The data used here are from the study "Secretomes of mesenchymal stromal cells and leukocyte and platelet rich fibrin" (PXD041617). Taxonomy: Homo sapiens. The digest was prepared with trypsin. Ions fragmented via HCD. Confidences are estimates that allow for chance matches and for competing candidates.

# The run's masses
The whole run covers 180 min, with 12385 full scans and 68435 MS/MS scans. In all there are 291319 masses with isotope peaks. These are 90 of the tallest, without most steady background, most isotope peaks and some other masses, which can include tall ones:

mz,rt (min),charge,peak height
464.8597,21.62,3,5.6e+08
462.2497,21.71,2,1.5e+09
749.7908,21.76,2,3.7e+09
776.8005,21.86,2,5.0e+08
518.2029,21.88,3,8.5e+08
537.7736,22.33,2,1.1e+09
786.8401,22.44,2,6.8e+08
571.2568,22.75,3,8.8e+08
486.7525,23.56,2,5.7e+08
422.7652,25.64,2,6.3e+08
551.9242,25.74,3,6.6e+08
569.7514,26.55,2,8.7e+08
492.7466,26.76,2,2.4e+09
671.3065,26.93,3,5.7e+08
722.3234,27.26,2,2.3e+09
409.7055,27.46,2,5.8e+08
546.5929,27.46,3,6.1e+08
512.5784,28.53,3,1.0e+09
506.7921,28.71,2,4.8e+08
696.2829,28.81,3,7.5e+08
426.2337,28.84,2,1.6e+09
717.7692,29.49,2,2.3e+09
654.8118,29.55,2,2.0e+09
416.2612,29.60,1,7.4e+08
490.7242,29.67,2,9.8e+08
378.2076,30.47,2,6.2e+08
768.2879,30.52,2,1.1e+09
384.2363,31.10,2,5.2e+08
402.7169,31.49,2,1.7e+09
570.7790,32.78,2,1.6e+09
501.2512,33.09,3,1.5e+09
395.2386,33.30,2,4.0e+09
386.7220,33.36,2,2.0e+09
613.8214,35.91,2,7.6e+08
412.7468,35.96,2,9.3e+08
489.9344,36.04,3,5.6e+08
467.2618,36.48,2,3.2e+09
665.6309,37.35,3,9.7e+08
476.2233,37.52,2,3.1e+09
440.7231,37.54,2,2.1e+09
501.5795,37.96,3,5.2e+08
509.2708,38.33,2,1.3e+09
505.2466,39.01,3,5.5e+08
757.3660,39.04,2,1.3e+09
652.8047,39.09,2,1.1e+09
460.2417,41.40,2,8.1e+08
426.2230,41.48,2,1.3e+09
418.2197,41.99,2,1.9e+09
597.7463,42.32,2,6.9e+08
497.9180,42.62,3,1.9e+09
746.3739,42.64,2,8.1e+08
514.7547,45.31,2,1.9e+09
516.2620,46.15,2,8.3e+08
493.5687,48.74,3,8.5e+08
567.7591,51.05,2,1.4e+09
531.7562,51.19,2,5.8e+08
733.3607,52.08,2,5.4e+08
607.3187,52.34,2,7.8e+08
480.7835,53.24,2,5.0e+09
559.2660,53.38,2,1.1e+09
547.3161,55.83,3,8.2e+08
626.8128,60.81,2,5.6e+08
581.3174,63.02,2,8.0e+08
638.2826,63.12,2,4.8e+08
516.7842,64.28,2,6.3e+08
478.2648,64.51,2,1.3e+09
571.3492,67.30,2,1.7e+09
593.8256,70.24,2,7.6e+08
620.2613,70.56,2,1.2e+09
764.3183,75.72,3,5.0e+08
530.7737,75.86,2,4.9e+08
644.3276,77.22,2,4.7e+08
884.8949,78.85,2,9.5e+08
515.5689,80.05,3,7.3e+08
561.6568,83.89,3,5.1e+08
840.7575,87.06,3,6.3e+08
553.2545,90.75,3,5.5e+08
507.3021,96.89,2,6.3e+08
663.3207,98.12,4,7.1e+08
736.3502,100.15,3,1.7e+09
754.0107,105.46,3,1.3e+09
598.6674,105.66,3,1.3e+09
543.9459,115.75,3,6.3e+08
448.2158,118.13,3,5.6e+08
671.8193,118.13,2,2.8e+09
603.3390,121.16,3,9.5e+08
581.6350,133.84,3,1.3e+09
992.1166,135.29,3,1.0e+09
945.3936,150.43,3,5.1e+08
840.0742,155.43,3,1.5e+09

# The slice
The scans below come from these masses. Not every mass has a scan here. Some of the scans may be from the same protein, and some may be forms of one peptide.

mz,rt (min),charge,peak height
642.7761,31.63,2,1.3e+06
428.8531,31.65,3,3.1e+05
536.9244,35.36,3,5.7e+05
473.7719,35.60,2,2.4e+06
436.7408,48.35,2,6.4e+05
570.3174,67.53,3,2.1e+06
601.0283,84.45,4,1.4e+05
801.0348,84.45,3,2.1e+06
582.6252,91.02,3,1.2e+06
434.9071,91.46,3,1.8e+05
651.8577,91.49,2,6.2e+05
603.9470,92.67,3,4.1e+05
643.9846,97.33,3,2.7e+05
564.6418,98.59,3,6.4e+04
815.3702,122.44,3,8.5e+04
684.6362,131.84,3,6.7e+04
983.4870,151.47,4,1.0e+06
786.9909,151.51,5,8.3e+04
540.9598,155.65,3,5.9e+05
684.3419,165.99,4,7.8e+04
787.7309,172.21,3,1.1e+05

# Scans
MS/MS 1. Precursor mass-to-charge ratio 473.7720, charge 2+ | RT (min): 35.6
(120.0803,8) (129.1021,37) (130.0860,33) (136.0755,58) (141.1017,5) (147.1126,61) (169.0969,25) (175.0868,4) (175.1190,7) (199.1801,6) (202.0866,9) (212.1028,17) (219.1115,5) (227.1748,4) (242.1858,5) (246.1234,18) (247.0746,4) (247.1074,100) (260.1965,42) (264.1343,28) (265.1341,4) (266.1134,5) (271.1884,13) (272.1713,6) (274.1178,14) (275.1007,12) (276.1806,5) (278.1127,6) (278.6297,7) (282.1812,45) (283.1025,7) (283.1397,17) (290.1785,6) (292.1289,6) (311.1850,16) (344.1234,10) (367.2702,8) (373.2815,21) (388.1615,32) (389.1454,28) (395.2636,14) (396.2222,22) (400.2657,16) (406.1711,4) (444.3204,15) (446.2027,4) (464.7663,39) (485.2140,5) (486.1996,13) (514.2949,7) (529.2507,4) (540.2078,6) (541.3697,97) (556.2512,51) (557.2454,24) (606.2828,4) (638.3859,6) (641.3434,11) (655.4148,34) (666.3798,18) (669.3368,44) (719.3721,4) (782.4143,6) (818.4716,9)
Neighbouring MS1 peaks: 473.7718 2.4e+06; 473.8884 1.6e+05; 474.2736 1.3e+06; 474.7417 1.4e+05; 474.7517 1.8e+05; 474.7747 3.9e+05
Annotated peaks: {"y1 +K": 147.11, "y2 +I": 260.20, "y3 +I": 373.28, "y4 +A": 444.32, "y5 +P": 541.37, "y5 2+": 271.19, "y6 +N": 655.41, "y7 +Y": 818.47, "b2 +QY": 292.13, "b3 +N": 406.17, "y1-H2O": 129.10, "y1-NH3": 130.09, "y2-H2O": 242.19, "y6-NH3": 638.39, "b2-H2O": 274.12, "b2-NH3": 275.10, "b3-H2O": 388.16, "b3-NH3": 389.15, "b4-H2O": 485.21, "b4-NH3": 486.20, "b5-H2O": 556.25, "b6-H2O": 669.34, "b7-H2O": 782.41, "a2": 264.13, "precursor-H2O 2+": 464.77, "internal PA-CO": 141.10, "internal PA": 169.10, "internal II-CO": 199.18, "internal NP": 212.10, "internal II": 227.17, "internal YN": 278.11, "internal PAI": 282.18, "internal NPA": 283.14, "internal PAII": 395.26, "internal NPAI": 396.22, "internal YNPA": 446.20, "Imm-Y": 136.08}
Possible identities:
1) QYNPAIIK (prob. 0.99)
From: Complement component C8 beta chain (C8B, P07358)

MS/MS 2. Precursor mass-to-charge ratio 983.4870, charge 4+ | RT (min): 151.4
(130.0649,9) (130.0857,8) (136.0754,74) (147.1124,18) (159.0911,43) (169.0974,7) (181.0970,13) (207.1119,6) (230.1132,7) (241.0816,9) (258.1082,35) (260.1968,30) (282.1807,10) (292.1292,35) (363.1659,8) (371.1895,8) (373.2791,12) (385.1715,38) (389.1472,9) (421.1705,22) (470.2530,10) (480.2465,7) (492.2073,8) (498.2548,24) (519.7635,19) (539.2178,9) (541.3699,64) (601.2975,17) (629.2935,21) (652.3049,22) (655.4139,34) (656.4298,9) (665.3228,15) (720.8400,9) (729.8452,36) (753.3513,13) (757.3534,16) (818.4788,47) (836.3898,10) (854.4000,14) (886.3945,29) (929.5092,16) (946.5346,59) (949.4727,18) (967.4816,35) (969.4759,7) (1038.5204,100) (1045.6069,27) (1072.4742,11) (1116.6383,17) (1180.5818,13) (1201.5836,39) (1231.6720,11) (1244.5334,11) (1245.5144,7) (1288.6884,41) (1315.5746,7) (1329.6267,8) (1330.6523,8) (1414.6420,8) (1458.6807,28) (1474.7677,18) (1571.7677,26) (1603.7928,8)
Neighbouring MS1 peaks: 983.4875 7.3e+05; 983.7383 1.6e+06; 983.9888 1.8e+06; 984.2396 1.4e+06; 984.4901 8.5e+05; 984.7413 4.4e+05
Against scan 1, this peptide measures about 2984.39 Da heavier. Recurring here: that scan's y1, y2, y3, y5, y6 and y7.
Annotated peaks: {"y1 +K": 147.11, "y2 +I": 260.20, "y3 +I": 373.28, "y5 +PA": 541.37, "y6 +N": 655.41, "y7 +Y": 818.48, "y8 +Q": 946.53, "y9 +V": 1045.61, "y10 +A": 1116.64, "y11 +D": 1231.67, "y12 +G": 1288.69, "y13 +W": 1474.77, "y21 2+": 1180.58, "b6": 539.22, "b7 +I": 652.30, "b8 +T": 753.35, "b9 +T": 854.40, "b10 +L": 967.48, "b11 +A": 1038.52, "b11 2+": 519.76, "b12 +Y": 1201.58, "b12 2+": 601.30, "b13 2+ +Q": 665.32, "b14 +E": 1458.68, "b14 2+": 729.85, "b15 +L": 1571.77, "y1-NH3": 130.09, "y8-NH3": 929.51, "b9-H2O": 836.39, "b10-H2O": 949.47, "b14-H2O 2+": 720.84, "internal PA": 169.10, "internal QE-CO": 230.11, "internal QE": 258.11, "internal PAI": 282.18, "internal YQ": 292.13, "internal AYQ": 363.17, "internal QEL": 371.19, "internal PTAD": 385.17, "internal MQE": 389.15, "internal YQE": 421.17, "internal AYQE": 492.21, "internal PTADL": 498.25, "internal PTADLM": 629.29, "Imm-Y": 136.08, "Imm-W": 159.09}
Possible identities:
1) GGASEHITTLAYQELPTADLMQEWGDAVQYNPAIIK (prob. 0.99)
From: Complement component C8 beta chain (C8B, P07358)

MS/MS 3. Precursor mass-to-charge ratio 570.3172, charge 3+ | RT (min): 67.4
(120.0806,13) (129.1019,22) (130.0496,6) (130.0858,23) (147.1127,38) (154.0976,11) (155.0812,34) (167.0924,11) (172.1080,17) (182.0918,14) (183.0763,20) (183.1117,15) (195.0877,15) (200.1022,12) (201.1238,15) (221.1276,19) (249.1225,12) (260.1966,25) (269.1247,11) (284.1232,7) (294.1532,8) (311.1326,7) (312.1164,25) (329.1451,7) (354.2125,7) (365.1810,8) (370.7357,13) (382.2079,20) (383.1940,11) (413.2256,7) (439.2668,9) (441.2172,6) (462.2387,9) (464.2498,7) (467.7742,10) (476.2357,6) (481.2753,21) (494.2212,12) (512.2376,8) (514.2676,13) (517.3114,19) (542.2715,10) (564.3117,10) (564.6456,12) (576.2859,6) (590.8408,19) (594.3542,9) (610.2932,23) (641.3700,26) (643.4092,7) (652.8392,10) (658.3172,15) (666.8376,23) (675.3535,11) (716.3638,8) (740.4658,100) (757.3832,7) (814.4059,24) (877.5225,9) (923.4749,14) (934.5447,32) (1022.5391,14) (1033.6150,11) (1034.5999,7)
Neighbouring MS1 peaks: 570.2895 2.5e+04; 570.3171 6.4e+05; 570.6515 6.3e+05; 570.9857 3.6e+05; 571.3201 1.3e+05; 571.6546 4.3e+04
Annotated peaks: {"y1 +K": 147.11, "y2 +I": 260.20, "y6": 643.41, "y7 +P": 740.47, "y7 2+": 370.74, "y8 +H": 877.52, "y8 2+": 439.27, "y9 +G": 934.54, "y9 2+": 467.77, "y10 +V": 1033.62, "y10 2+": 517.31, "y11 2+ +F": 590.84, "y12 2+ +T": 641.37, "b2 +QA": 200.10, "b3 +E": 329.15, "y1-H2O": 129.10, "y1-NH3": 130.09, "b2-H2O": 182.09, "b2-NH3": 183.08, "b3-H2O": 311.13, "b3-NH3": 312.12, "b5-NH3": 512.24, "b6-H2O": 658.32, "b7-H2O": 757.38, "b8-H2O": 814.41, "b9-H2O 2+": 476.24, "b12-H2O 2+": 610.29, "b13-H2O 2+": 666.84, "b14-H2O 2+": 716.36, "a2": 172.11, "precursor-H2O 3+": 564.31, "precursor-NH3 3+": 564.65, "internal PG": 155.08, "internal GH-CO": 167.09, "internal VT-H2O": 183.11, "internal GH": 195.09, "internal VT": 201.12, "internal TF-CO": 221.13, "internal TF": 249.12, "internal PGN": 269.12, "internal VGH": 294.15, "internal PGNL": 382.21, "internal PGNLV": 481.28, "Imm-F": 120.08}
Possible identities:
1) QAEVTFVGHPGNLVIK (prob. 0.99)
From: Nidogen-1 (NID1, P14543)

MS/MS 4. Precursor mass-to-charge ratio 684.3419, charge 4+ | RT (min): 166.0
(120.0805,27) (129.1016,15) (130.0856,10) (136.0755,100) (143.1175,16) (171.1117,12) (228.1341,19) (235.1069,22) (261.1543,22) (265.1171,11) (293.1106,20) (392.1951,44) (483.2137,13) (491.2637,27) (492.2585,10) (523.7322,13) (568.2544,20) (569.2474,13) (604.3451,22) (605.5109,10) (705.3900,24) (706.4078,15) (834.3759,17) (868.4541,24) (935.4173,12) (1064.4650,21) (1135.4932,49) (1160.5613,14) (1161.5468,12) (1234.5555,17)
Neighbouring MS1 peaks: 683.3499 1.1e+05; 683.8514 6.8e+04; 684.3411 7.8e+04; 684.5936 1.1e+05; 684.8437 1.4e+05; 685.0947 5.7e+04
Annotated peaks: {"y2 +NK": 261.15, "y3 +M": 392.20, "y4 +V": 491.26, "y5 +L": 604.35, "y6 +T": 705.39, "y7 +Y": 868.45, "y9 +YE": 1160.56, "b7": 834.38, "b8 +T": 935.42, "b9 +E": 1064.47, "b10 +A": 1135.49, "b10 2+": 568.25, "b11 +V": 1234.56, "y1-H2O": 129.10, "y1-NH3": 130.09, "b9-H2O 2+": 523.73, "a2": 235.11, "internal AV-CO": 143.12, "internal AV": 171.11, "internal LGG": 228.13, "internal YT": 265.12, "internal YE": 293.11, "Imm-F": 120.08, "Imm-Y": 136.08}
Possible identities:
1) DFGTHYITEAVLGGIYEYTLVMNK (prob. 0.99)
From: Complement component C8 beta chain (C8B, P07358)

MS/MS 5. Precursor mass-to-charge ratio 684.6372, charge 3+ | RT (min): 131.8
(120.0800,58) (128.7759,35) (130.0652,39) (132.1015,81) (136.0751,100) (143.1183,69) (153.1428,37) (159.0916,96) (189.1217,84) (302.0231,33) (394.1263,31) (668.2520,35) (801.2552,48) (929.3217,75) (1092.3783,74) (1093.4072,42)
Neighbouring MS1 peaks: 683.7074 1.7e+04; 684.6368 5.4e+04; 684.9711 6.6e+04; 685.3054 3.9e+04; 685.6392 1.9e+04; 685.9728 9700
Annotated peaks: {"y1 +I": 132.10, "y2 +G": 189.12, "b6": 801.26, "b7 +Q": 929.32, "b8 +Y": 1092.38, "b10 2+ +WG": 668.25, "Imm-Y": 136.08, "Imm-W": 159.09}
Possible identities:
1) C(cam)QHEMDQYWGIGSLASGI (prob. 0.90)
From: Complement component C8 beta chain (C8B, P07358)

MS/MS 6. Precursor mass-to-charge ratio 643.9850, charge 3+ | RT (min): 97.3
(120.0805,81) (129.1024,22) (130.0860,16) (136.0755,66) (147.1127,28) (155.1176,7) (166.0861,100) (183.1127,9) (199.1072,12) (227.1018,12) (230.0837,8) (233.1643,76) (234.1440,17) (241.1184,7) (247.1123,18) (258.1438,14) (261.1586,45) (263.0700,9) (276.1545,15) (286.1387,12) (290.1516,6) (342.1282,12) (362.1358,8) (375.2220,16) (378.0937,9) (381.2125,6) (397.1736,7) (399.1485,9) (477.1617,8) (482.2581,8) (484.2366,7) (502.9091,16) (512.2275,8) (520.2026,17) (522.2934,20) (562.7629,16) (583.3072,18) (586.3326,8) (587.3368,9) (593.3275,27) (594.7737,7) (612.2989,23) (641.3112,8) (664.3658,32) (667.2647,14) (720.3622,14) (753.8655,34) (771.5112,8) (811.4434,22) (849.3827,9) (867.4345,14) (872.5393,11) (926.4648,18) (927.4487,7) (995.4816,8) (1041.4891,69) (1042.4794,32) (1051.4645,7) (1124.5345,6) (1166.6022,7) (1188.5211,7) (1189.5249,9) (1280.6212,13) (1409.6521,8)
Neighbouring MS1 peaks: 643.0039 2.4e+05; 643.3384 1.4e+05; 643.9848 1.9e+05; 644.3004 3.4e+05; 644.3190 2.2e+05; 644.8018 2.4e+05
Annotated peaks: {"y1 +K": 147.11, "y2 +S": 234.14, "y3 +F": 381.21, "y4 +T": 482.26, "y5 +T": 583.31, "y6 +H": 720.36, "y7 +F": 867.43, "y8 +Q": 995.48, "y11 +DGL": 1280.62, "y12 +E": 1409.65, "y13 2+ +P": 753.87, "y13 3+": 502.91, "b2 +FL": 261.16, "y1-H2O": 129.10, "y1-NH3": 130.09, "a2": 233.16, "internal DGL": 286.14, "internal PED": 342.13, "internal PEDG": 399.15, "Imm-F": 120.08, "Imm-Y": 136.08}
Possible identities:
1) FLYPEDGLQFHTTFSK (prob. 0.99)
From: Nidogen-1 (NID1, P14543)

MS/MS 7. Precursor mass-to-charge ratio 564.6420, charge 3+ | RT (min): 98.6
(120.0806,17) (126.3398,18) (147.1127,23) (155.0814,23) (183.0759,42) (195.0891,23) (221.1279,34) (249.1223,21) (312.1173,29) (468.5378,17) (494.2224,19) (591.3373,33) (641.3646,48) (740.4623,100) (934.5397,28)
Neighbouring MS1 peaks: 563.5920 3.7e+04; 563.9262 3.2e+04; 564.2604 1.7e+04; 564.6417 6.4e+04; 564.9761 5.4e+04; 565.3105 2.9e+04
Relative to scan 3, the neutral mass is about 17.03 Da lighter. Shared peaks include that scan's y1, y7, y9 and y12 2+. Moved by the same mass: scan 3's b2 to 183.08, b3 to 312.12.
Annotated peaks: {"y1 +K": 147.11, "y7": 740.46, "y9 +GH": 934.54, "y12 2+ +TFV": 641.36, "b2 +(pyro)-QA": 183.08, "b3 +E": 312.12, "b5-H2O": 494.22, "a2": 155.08, "internal TF-CO": 221.13, "internal TF": 249.12, "Imm-F": 120.08}
Possible identities:
1) (pyro)-QAEVTFVGHPGNLVIK (prob. 0.90)
From: Nidogen-1 (NID1, P14543)

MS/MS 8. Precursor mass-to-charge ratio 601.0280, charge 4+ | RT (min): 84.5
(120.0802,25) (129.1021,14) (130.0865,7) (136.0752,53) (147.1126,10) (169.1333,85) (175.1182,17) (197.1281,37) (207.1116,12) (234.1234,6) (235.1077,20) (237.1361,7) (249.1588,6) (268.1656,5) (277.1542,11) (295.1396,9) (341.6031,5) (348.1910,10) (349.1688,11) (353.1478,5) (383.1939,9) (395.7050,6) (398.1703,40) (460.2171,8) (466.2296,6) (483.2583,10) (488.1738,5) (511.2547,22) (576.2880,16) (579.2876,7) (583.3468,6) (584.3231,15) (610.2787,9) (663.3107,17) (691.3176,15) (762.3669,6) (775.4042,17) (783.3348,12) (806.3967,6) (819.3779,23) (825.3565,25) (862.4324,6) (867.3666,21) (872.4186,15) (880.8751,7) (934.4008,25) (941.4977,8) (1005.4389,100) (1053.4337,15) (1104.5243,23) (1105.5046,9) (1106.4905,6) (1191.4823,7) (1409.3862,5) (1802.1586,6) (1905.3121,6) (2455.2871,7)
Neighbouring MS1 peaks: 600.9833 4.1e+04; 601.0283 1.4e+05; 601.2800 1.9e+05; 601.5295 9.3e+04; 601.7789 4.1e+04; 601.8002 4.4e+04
Annotated peaks: {"y1 +K": 147.11, "y3 +SD": 349.17, "y5 +NF": 610.28, "y7 +PC(cam)": 867.37, "y9 +GE": 1053.43, "y14 2+": 825.36, "b2 +YA": 235.11, "b3 +Y": 398.17, "b4 +L": 511.25, "y1-H2O": 129.10, "y1-NH3": 130.09, "y15-NH3 2+": 880.88, "a2": 207.11, "a4": 483.26, "internal AYL": 348.19, "internal PSQF": 460.22, "Imm-F": 120.08, "Imm-Y": 136.08}
Possible identities:
1) YAYLLQPSQFHGEPC(cam)NFSDK (prob. 0.90)
From: Complement component C8 beta chain (C8B, P07358)

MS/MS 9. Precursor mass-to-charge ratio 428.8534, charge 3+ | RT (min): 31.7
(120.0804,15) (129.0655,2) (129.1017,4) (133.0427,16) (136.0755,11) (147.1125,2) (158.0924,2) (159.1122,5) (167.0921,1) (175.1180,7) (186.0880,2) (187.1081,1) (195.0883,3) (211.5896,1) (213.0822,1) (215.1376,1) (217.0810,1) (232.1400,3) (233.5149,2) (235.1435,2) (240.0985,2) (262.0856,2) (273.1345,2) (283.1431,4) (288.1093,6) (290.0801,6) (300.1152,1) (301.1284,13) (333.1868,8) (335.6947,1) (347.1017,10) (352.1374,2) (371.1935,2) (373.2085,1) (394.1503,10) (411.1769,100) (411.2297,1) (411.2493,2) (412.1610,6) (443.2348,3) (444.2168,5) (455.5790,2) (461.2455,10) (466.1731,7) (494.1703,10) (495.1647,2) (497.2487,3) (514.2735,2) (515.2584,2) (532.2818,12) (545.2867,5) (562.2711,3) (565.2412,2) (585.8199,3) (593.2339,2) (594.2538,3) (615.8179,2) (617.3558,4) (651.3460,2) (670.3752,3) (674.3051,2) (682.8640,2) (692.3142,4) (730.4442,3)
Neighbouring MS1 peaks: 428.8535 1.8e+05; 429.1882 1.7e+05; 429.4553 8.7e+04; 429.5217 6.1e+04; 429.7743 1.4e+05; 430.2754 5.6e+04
Annotated peaks: {"y1 +R": 175.12, "y2 +G": 232.14, "y3 +T": 333.19, "y4 +Q": 461.25, "y5 +A": 532.28, "y6 +C(cam)": 692.31, "b2 +C(cam)E": 290.08, "b3 +G": 347.10, "b4 +F": 494.17, "b5 +V": 593.23, "y1-NH3": 158.09, "y4-H2O": 443.23, "y4-NH3": 444.22, "y5-H2O": 514.27, "y5-NH3": 515.26, "y6-H2O": 674.31, "a1": 133.04, "a2": 262.09, "a4": 466.17, "a5": 565.24, "Imm-F": 120.08}
Possible identities:
1) C(cam)EGFVC(cam)AQTGR (prob. 0.99)
From: Complement component C8 beta chain (C8B, P07358)

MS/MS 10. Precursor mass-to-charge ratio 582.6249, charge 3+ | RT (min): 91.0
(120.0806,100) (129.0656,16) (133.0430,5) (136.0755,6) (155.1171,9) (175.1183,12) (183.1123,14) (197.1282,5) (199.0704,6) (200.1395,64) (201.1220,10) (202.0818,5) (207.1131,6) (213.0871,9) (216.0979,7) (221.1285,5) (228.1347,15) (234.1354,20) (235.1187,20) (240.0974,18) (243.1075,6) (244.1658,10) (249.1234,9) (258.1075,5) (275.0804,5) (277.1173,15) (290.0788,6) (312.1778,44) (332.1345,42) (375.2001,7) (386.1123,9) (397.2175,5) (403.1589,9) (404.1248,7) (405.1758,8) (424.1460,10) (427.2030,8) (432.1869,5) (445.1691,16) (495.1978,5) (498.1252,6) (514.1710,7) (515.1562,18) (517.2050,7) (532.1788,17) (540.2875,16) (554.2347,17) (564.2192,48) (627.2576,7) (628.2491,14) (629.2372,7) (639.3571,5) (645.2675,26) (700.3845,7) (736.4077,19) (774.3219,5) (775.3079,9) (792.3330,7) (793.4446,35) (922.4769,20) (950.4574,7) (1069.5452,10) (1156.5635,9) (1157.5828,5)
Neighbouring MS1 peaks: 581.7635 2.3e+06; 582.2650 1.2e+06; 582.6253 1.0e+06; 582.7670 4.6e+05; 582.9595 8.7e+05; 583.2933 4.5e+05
Annotated peaks: {"y1 +R": 175.12, "y2 +H": 312.18, "y3 +D": 427.20, "y4 +L": 540.29, "y5 +V": 639.36, "y6 +P": 736.41, "y7 2+ +G": 397.22, "y8 +E": 922.48, "y9 +F": 1069.55, "y10 +S": 1156.56, "b2 +NL": 228.13, "b3 +F": 375.20, "a2": 200.14, "internal PV": 197.13, "internal NS": 202.08, "internal TN": 216.10, "internal FT-CO": 221.13, "internal FT": 249.12, "internal FE": 277.12, "Imm-F": 120.08}
Possible identities:
1) NLFTNSFEGPVLDHR (prob. 0.99)
From: Complement component C8 beta chain (C8B, P07358)

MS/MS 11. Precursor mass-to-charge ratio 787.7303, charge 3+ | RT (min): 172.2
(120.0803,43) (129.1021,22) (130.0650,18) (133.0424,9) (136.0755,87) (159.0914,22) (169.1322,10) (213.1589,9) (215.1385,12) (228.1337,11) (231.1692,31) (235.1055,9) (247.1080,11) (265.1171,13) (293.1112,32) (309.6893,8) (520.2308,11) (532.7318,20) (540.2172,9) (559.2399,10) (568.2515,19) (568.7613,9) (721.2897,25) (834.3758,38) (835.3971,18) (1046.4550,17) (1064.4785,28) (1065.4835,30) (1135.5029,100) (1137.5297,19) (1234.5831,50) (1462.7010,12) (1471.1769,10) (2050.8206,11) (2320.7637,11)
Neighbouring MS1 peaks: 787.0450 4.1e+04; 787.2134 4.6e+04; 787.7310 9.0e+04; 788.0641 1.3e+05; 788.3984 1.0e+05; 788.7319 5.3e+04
Compared with scan 4, this peptide measures about 373.17 Da lighter. Shared peaks include that scan's b7, b9, b10, b10 2+ and b11. Shifted by that mass: that scan's y5 to 231.17 (y2 here).
Annotated peaks: {"y2 +LV": 231.17, "b6": 721.29, "b7 +I": 834.38, "b9 +TE": 1064.48, "b9 2+": 532.73, "b10 +A": 1135.50, "b10 2+": 568.25, "b11 +V": 1234.58, "y2-H2O": 213.16, "b5-H2O": 540.22, "b9-H2O": 1046.46, "a2": 235.11, "internal IT": 215.14, "internal LGG": 228.13, "internal YT-H2O": 247.11, "internal YT": 265.12, "internal YE": 293.11, "Imm-F": 120.08, "Imm-Y": 136.08, "b9 13C": 1065.48}
Possible identities:
1) DFGTHYITEAVLGGIYEYTLV (prob. 0.90)
From: Complement component C8 beta chain (C8B, P07358)

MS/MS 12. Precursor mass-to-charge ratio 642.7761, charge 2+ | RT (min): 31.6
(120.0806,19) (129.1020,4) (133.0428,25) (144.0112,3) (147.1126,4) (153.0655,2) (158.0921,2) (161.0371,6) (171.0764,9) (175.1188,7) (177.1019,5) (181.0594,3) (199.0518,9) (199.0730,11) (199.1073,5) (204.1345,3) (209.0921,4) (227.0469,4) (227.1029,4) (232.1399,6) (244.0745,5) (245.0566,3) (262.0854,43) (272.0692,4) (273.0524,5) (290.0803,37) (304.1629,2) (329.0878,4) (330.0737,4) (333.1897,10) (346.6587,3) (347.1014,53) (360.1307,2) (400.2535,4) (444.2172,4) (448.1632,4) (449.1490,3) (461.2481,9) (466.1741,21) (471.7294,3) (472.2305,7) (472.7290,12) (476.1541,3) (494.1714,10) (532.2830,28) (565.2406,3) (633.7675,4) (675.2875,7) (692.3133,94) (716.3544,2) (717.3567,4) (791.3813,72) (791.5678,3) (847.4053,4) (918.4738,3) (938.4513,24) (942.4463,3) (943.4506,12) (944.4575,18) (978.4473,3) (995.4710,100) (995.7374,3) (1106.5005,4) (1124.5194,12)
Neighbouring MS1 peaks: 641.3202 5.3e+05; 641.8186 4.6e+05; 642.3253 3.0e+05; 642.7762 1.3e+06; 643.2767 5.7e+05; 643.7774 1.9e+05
Same neutral mass as scan 9, at another charge and at about the same time. The peaks in common include scan 9's b3, b4, y1, y2, y3, y4, y5 and y6.
Annotated peaks: {"y1 +R": 175.12, "y2 +G": 232.14, "y3 +T": 333.19, "y4 +Q": 461.25, "y5 +A": 532.28, "y6 +C(cam)": 692.31, "y6 2+": 346.66, "y7 +V": 791.38, "y8 +F": 938.45, "y9 +G": 995.47, "y10 +E": 1124.52, "b2 +C(cam)E": 290.08, "b3 +G": 347.10, "b4 +F": 494.17, "y1-NH3": 158.09, "y4-NH3": 444.22, "y6-NH3": 675.29, "y9-NH3": 978.45, "y10-H2O": 1106.50, "b2-H2O": 272.07, "b3-H2O": 329.09, "b4-H2O": 476.15, "a1": 133.04, "a2": 262.09, "a4": 466.17, "precursor-H2O 2+": 633.77, "internal GFV": 304.16, "internal C(cam)AQ": 360.13, "Imm-F": 120.08}
Possible identities:
1) C(cam)EGFVC(cam)AQTGR (prob. 0.99)
From: Complement component C8 beta chain (C8B, P07358)

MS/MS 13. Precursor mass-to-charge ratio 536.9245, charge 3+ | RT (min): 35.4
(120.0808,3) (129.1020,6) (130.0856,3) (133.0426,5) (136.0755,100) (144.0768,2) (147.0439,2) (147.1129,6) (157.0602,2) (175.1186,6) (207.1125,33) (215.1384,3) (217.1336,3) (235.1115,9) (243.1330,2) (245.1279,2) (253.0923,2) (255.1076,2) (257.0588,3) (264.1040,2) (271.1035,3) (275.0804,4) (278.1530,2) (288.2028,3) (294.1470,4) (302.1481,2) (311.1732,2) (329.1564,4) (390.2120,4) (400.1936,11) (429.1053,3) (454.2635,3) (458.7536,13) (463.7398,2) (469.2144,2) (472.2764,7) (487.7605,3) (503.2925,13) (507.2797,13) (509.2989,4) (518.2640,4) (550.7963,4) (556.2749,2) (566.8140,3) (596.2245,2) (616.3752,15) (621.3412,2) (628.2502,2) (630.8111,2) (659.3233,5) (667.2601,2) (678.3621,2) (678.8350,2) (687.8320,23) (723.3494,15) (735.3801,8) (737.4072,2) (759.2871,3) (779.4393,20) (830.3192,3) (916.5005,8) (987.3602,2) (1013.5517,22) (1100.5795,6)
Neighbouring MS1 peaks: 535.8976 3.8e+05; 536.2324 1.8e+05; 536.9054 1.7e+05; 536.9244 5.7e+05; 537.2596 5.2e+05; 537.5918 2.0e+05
Annotated peaks: {"y1 +R": 175.12, "y3 +NT": 390.21, "y4 +L": 503.29, "y5 +I": 616.38, "y6 +Y": 779.44, "y7 +H": 916.50, "y7 2+": 458.75, "y8 +P": 1013.55, "y8 2+": 507.28, "y9 +S": 1100.58, "y9 2+": 550.80, "y10 2+ +C(cam)": 630.81, "y11 2+ +G": 659.32, "y12 2+ +G": 687.83, "y13 2+ +A": 723.35, "b8": 830.32, "a2": 207.11, "internal GGC(cam)": 275.08, "Imm-C(cam)": 133.04, "Imm-Y": 136.08}
Possible identities:
1) YAGGC(cam)SPHYILNTR (prob. 0.99)
From: Complement component C8 beta chain (C8B, P07358)

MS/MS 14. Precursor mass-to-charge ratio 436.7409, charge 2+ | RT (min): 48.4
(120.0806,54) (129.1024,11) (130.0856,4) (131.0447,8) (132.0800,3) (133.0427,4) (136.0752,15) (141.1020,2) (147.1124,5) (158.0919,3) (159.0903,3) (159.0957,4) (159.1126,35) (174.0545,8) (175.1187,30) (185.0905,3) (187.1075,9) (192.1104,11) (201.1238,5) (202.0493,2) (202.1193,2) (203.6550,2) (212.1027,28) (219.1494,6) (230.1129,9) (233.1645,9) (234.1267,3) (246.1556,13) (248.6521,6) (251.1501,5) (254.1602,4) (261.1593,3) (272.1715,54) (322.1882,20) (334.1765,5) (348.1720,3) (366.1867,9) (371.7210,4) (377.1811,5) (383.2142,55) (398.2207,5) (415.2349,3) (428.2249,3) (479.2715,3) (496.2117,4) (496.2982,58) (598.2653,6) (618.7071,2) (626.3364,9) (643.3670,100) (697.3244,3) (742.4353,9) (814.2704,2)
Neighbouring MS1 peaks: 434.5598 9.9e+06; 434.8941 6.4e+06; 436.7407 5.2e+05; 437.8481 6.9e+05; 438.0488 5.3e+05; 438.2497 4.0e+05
Annotated peaks: {"y1 +R": 175.12, "y2 +A": 246.16, "y3 +H": 383.21, "y4 +L": 496.30, "y4 2+": 248.65, "y5 +F": 643.37, "y5 2+": 322.19, "y6 +V": 742.44, "y6 2+": 371.72, "b1 +(carb)-S": 131.04, "b2 +V": 230.11, "b3 +F": 377.18, "y1-NH3": 158.09, "y3-NH3": 366.19, "y4-NH3": 479.27, "y5-NH3": 626.34, "b2-H2O": 212.10, "a2": 202.12, "precursor-NH3 2+": 428.22, "internal FL-CO": 233.16, "internal LH": 251.15, "internal FL": 261.16, "internal FLH": 398.22, "Imm-F": 120.08}
Possible identities:
1) (carb)-SVFLHAR (prob. 0.90)
From: Complement component C8 beta chain (C8B, P07358)

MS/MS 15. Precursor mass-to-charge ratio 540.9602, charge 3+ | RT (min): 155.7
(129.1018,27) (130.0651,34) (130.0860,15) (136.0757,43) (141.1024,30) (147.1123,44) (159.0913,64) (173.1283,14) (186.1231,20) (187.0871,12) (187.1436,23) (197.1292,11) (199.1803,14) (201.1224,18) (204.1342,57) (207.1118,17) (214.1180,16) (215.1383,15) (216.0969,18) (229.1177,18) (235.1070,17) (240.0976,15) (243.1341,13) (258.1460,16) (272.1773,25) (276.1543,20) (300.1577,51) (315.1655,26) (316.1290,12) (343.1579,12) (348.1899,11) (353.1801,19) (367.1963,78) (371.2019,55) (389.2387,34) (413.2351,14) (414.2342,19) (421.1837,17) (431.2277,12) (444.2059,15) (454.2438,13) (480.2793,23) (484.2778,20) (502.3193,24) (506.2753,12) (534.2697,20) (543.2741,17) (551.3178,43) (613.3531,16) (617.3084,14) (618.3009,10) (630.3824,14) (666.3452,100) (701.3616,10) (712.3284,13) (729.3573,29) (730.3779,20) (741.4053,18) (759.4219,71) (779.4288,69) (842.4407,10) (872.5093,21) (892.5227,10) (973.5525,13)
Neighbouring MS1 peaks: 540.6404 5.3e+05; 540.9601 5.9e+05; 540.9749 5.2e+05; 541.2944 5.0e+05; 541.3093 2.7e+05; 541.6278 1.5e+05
Annotated peaks: {"y1 +K": 147.11, "y2 +G": 204.13, "y3 +Y": 367.20, "y4 +L": 480.28, "y5 +A": 551.32, "y6 +D": 666.35, "y7 +L": 779.43, "y8 +L": 892.52, "b2 +VT": 201.12, "b3 +N": 315.17, "b4 +V": 414.23, "b5 +E": 543.27, "b6 +W": 729.36, "b7 +L": 842.44, "y1-H2O": 129.10, "y1-NH3": 130.09, "y2-H2O": 186.12, "b6-NH3": 712.33, "a2": 173.13, "a6": 701.36, "internal NV": 214.12, "internal TN": 216.10, "internal VE": 229.12, "internal EW": 316.13, "internal NVE": 343.16, "internal ALY": 348.19, "internal TNVE": 444.21, "Imm-Y": 136.08, "Imm-W": 159.09}
Possible identities:
1) VTNVEWLLDALYGK (prob. 0.99)
From: Apoptosis-associated speck-like protein containing a CARD (PYCARD, Q9ULZ3)
Probably mixed in: LWAYLTIEQLLEK [z=3] - y2 276.15, y3 389.24, y4 502.32, b4 534.27, y5 630.38, y6 759.42, y7 872.51, y8 973.55

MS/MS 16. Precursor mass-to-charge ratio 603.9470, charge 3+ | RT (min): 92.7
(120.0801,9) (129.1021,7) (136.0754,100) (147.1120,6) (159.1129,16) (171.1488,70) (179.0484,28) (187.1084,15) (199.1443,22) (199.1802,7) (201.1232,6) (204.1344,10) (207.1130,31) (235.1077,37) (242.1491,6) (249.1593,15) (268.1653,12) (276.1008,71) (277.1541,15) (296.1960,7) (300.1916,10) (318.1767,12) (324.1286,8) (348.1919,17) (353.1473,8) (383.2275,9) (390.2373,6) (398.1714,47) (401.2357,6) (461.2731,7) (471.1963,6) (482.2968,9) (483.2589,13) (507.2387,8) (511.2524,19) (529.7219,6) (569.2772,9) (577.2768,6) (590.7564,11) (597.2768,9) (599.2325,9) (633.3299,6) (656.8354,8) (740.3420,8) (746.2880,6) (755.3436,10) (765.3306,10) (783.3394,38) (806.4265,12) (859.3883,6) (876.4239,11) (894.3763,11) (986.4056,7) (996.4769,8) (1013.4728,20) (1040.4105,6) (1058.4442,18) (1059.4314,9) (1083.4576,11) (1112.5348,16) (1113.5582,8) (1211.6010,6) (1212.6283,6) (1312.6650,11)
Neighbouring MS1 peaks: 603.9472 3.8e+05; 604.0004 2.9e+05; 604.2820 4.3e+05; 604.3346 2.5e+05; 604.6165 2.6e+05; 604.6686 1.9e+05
Compared with scan 8, the neutral mass is about 591.26 Da lighter. Recurring here: scan 8's b2, b3 and b4. Moved by the same mass, divided by the ion's charge: that scan's y7 to 276.10 (y2 here), y14 2+ to 529.72 (y9 2+ here).
Annotated peaks: {"y1 +C(cam)": 179.05, "y2 +P": 276.10, "y5 +HGE": 599.23, "y6 +F": 746.29, "y9 +PSQ": 1058.44, "y9 2+": 529.72, "b2 +YA": 235.11, "b3 +Y": 398.17, "b4 +L": 511.25, "b10": 1211.60, "y9-H2O": 1040.41, "a2": 207.11, "a4": 483.26, "internal LQ": 242.15, "internal YL-CO": 249.16, "internal YL": 277.15, "internal HGE": 324.13, "internal AYL": 348.19, "internal YLL": 390.24, "internal AYLL": 461.27, "internal FHGE": 471.20, "internal PSQFH": 597.28, "Imm-F": 120.08, "Imm-Y": 136.08}
Possible identities:
1) YAYLLQPSQFHGEPC(cam) (prob. 0.99)
From: Complement component C8 beta chain (C8B, P07358)

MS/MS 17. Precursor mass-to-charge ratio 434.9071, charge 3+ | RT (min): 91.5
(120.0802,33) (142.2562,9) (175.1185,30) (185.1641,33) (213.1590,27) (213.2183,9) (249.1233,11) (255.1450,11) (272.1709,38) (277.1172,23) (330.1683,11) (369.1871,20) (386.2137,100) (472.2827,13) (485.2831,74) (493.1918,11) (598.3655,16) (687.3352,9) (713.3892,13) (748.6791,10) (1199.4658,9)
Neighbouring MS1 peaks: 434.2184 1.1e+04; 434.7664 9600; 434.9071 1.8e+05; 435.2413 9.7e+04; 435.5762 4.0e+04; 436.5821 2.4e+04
Annotated peaks: {"y1 +R": 175.12, "y2 +P": 272.17, "y3 +N": 386.21, "y4 +V": 485.28, "y5 +L": 598.37, "y6 +D": 713.39, "b2 +VL": 213.16, "y2-NH3": 255.15, "y3-NH3": 369.19, "b6-H2O": 687.34, "a2": 185.16, "internal FE-CO": 249.12, "internal FE": 277.12, "internal FETD": 493.19, "Imm-F": 120.08}
Possible identities:
1) VLFETDLVNPR (prob. 0.99)
From: Nidogen-1 (NID1, P14543)

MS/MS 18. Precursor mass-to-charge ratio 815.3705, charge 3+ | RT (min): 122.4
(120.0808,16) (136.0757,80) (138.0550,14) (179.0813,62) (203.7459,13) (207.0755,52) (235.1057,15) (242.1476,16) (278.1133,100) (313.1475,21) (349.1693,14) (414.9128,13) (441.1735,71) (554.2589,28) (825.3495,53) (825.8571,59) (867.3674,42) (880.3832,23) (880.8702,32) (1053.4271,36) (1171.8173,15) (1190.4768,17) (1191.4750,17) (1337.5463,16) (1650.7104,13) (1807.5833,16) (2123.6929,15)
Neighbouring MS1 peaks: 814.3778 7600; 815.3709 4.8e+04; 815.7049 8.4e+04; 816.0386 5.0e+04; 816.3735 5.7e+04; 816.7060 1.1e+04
Compared with scan 8, this peptide measures about 43.01 Da heavier. The peaks in common include that scan's y3, y7, y9 and y14 2+. Moved by the same mass: scan 8's b2 to 278.11, b3 to 441.17, b4 to 554.26.
Annotated peaks: {"y3 +SDK": 349.17, "y7": 867.37, "y9 +GE": 1053.43, "y10 +H": 1190.48, "y11 +F": 1337.55, "y14 2+ +PSQ": 825.35, "b1 +(carb)-Y": 207.08, "b2 +A": 278.11, "b3 +Y": 441.17, "b4 +L": 554.26, "y15-H2O 2+": 880.38, "y15-NH3 2+": 880.87, "a1": 179.08, "internal AY": 235.11, "internal LQ": 242.15, "internal QPS": 313.15, "Imm-F": 120.08, "Imm-Y": 136.08, "y14 2+ 13C": 825.86, "y10 13C": 1191.48}
Possible identities:
1) (carb)-YAYLLQPSQFHGEPC(cam)NFSDK (prob. 0.90)
From: Complement component C8 beta chain (C8B, P07358)

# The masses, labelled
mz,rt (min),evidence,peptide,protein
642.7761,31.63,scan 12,C(cam)EGFVC(cam)AQTGR,C8B
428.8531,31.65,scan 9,C(cam)EGFVC(cam)AQTGR,C8B
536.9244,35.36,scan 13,YAGGC(cam)SPHYILNTR,C8B
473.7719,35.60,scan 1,QYNPAIIK,C8B
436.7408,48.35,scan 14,(carb)-SVFLHAR,C8B
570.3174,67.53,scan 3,QAEVTFVGHPGNLVIK,NID1
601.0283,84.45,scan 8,YAYLLQPSQFHGEPC(cam)NFSDK,C8B
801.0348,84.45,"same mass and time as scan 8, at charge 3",YAYLLQPSQFHGEPC(cam)NFSDK,C8B
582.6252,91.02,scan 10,NLFTNSFEGPVLDHR,C8B
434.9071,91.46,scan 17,VLFETDLVNPR,NID1
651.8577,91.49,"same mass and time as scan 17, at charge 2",VLFETDLVNPR,NID1
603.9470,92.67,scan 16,YAYLLQPSQFHGEPC(cam),C8B
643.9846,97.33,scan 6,FLYPEDGLQFHTTFSK,NID1
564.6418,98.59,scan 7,(pyro)-QAEVTFVGHPGNLVIK,NID1
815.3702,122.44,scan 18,(carb)-YAYLLQPSQFHGEPC(cam)NFSDK,C8B
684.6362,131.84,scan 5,C(cam)QHEMDQYWGIGSLASGI,C8B
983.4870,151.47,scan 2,GGASEHITTLAYQELPTADLMQEWGDAVQYNPAIIK,C8B
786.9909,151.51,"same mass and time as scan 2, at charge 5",GGASEHITTLAYQELPTADLMQEWGDAVQYNPAIIK,C8B
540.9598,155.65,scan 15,VTNVEWLLDALYGK,PYCARD
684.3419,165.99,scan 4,DFGTHYITEAVLGGIYEYTLVMNK,C8B
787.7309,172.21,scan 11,DFGTHYITEAVLGGIYEYTLV,C8B

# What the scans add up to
- Scans 1, 2, 4, 5, 8, 9, 10, 11, 12, 13, 14, 16 and 18: 11 peptides of Complement component C8 beta chain (C8B, P07358). These scans cover residues 86-105, 122-132, 162-194, 196-209, 290-296, 339-362 and 429-464 of its 591 residues.
- Scans 3, 6, 7 and 17: 3 peptides of Nidogen-1 (NID1, P14543). These scans cover residues 194-209, 519-534 and 1057-1067 of its 1247 residues.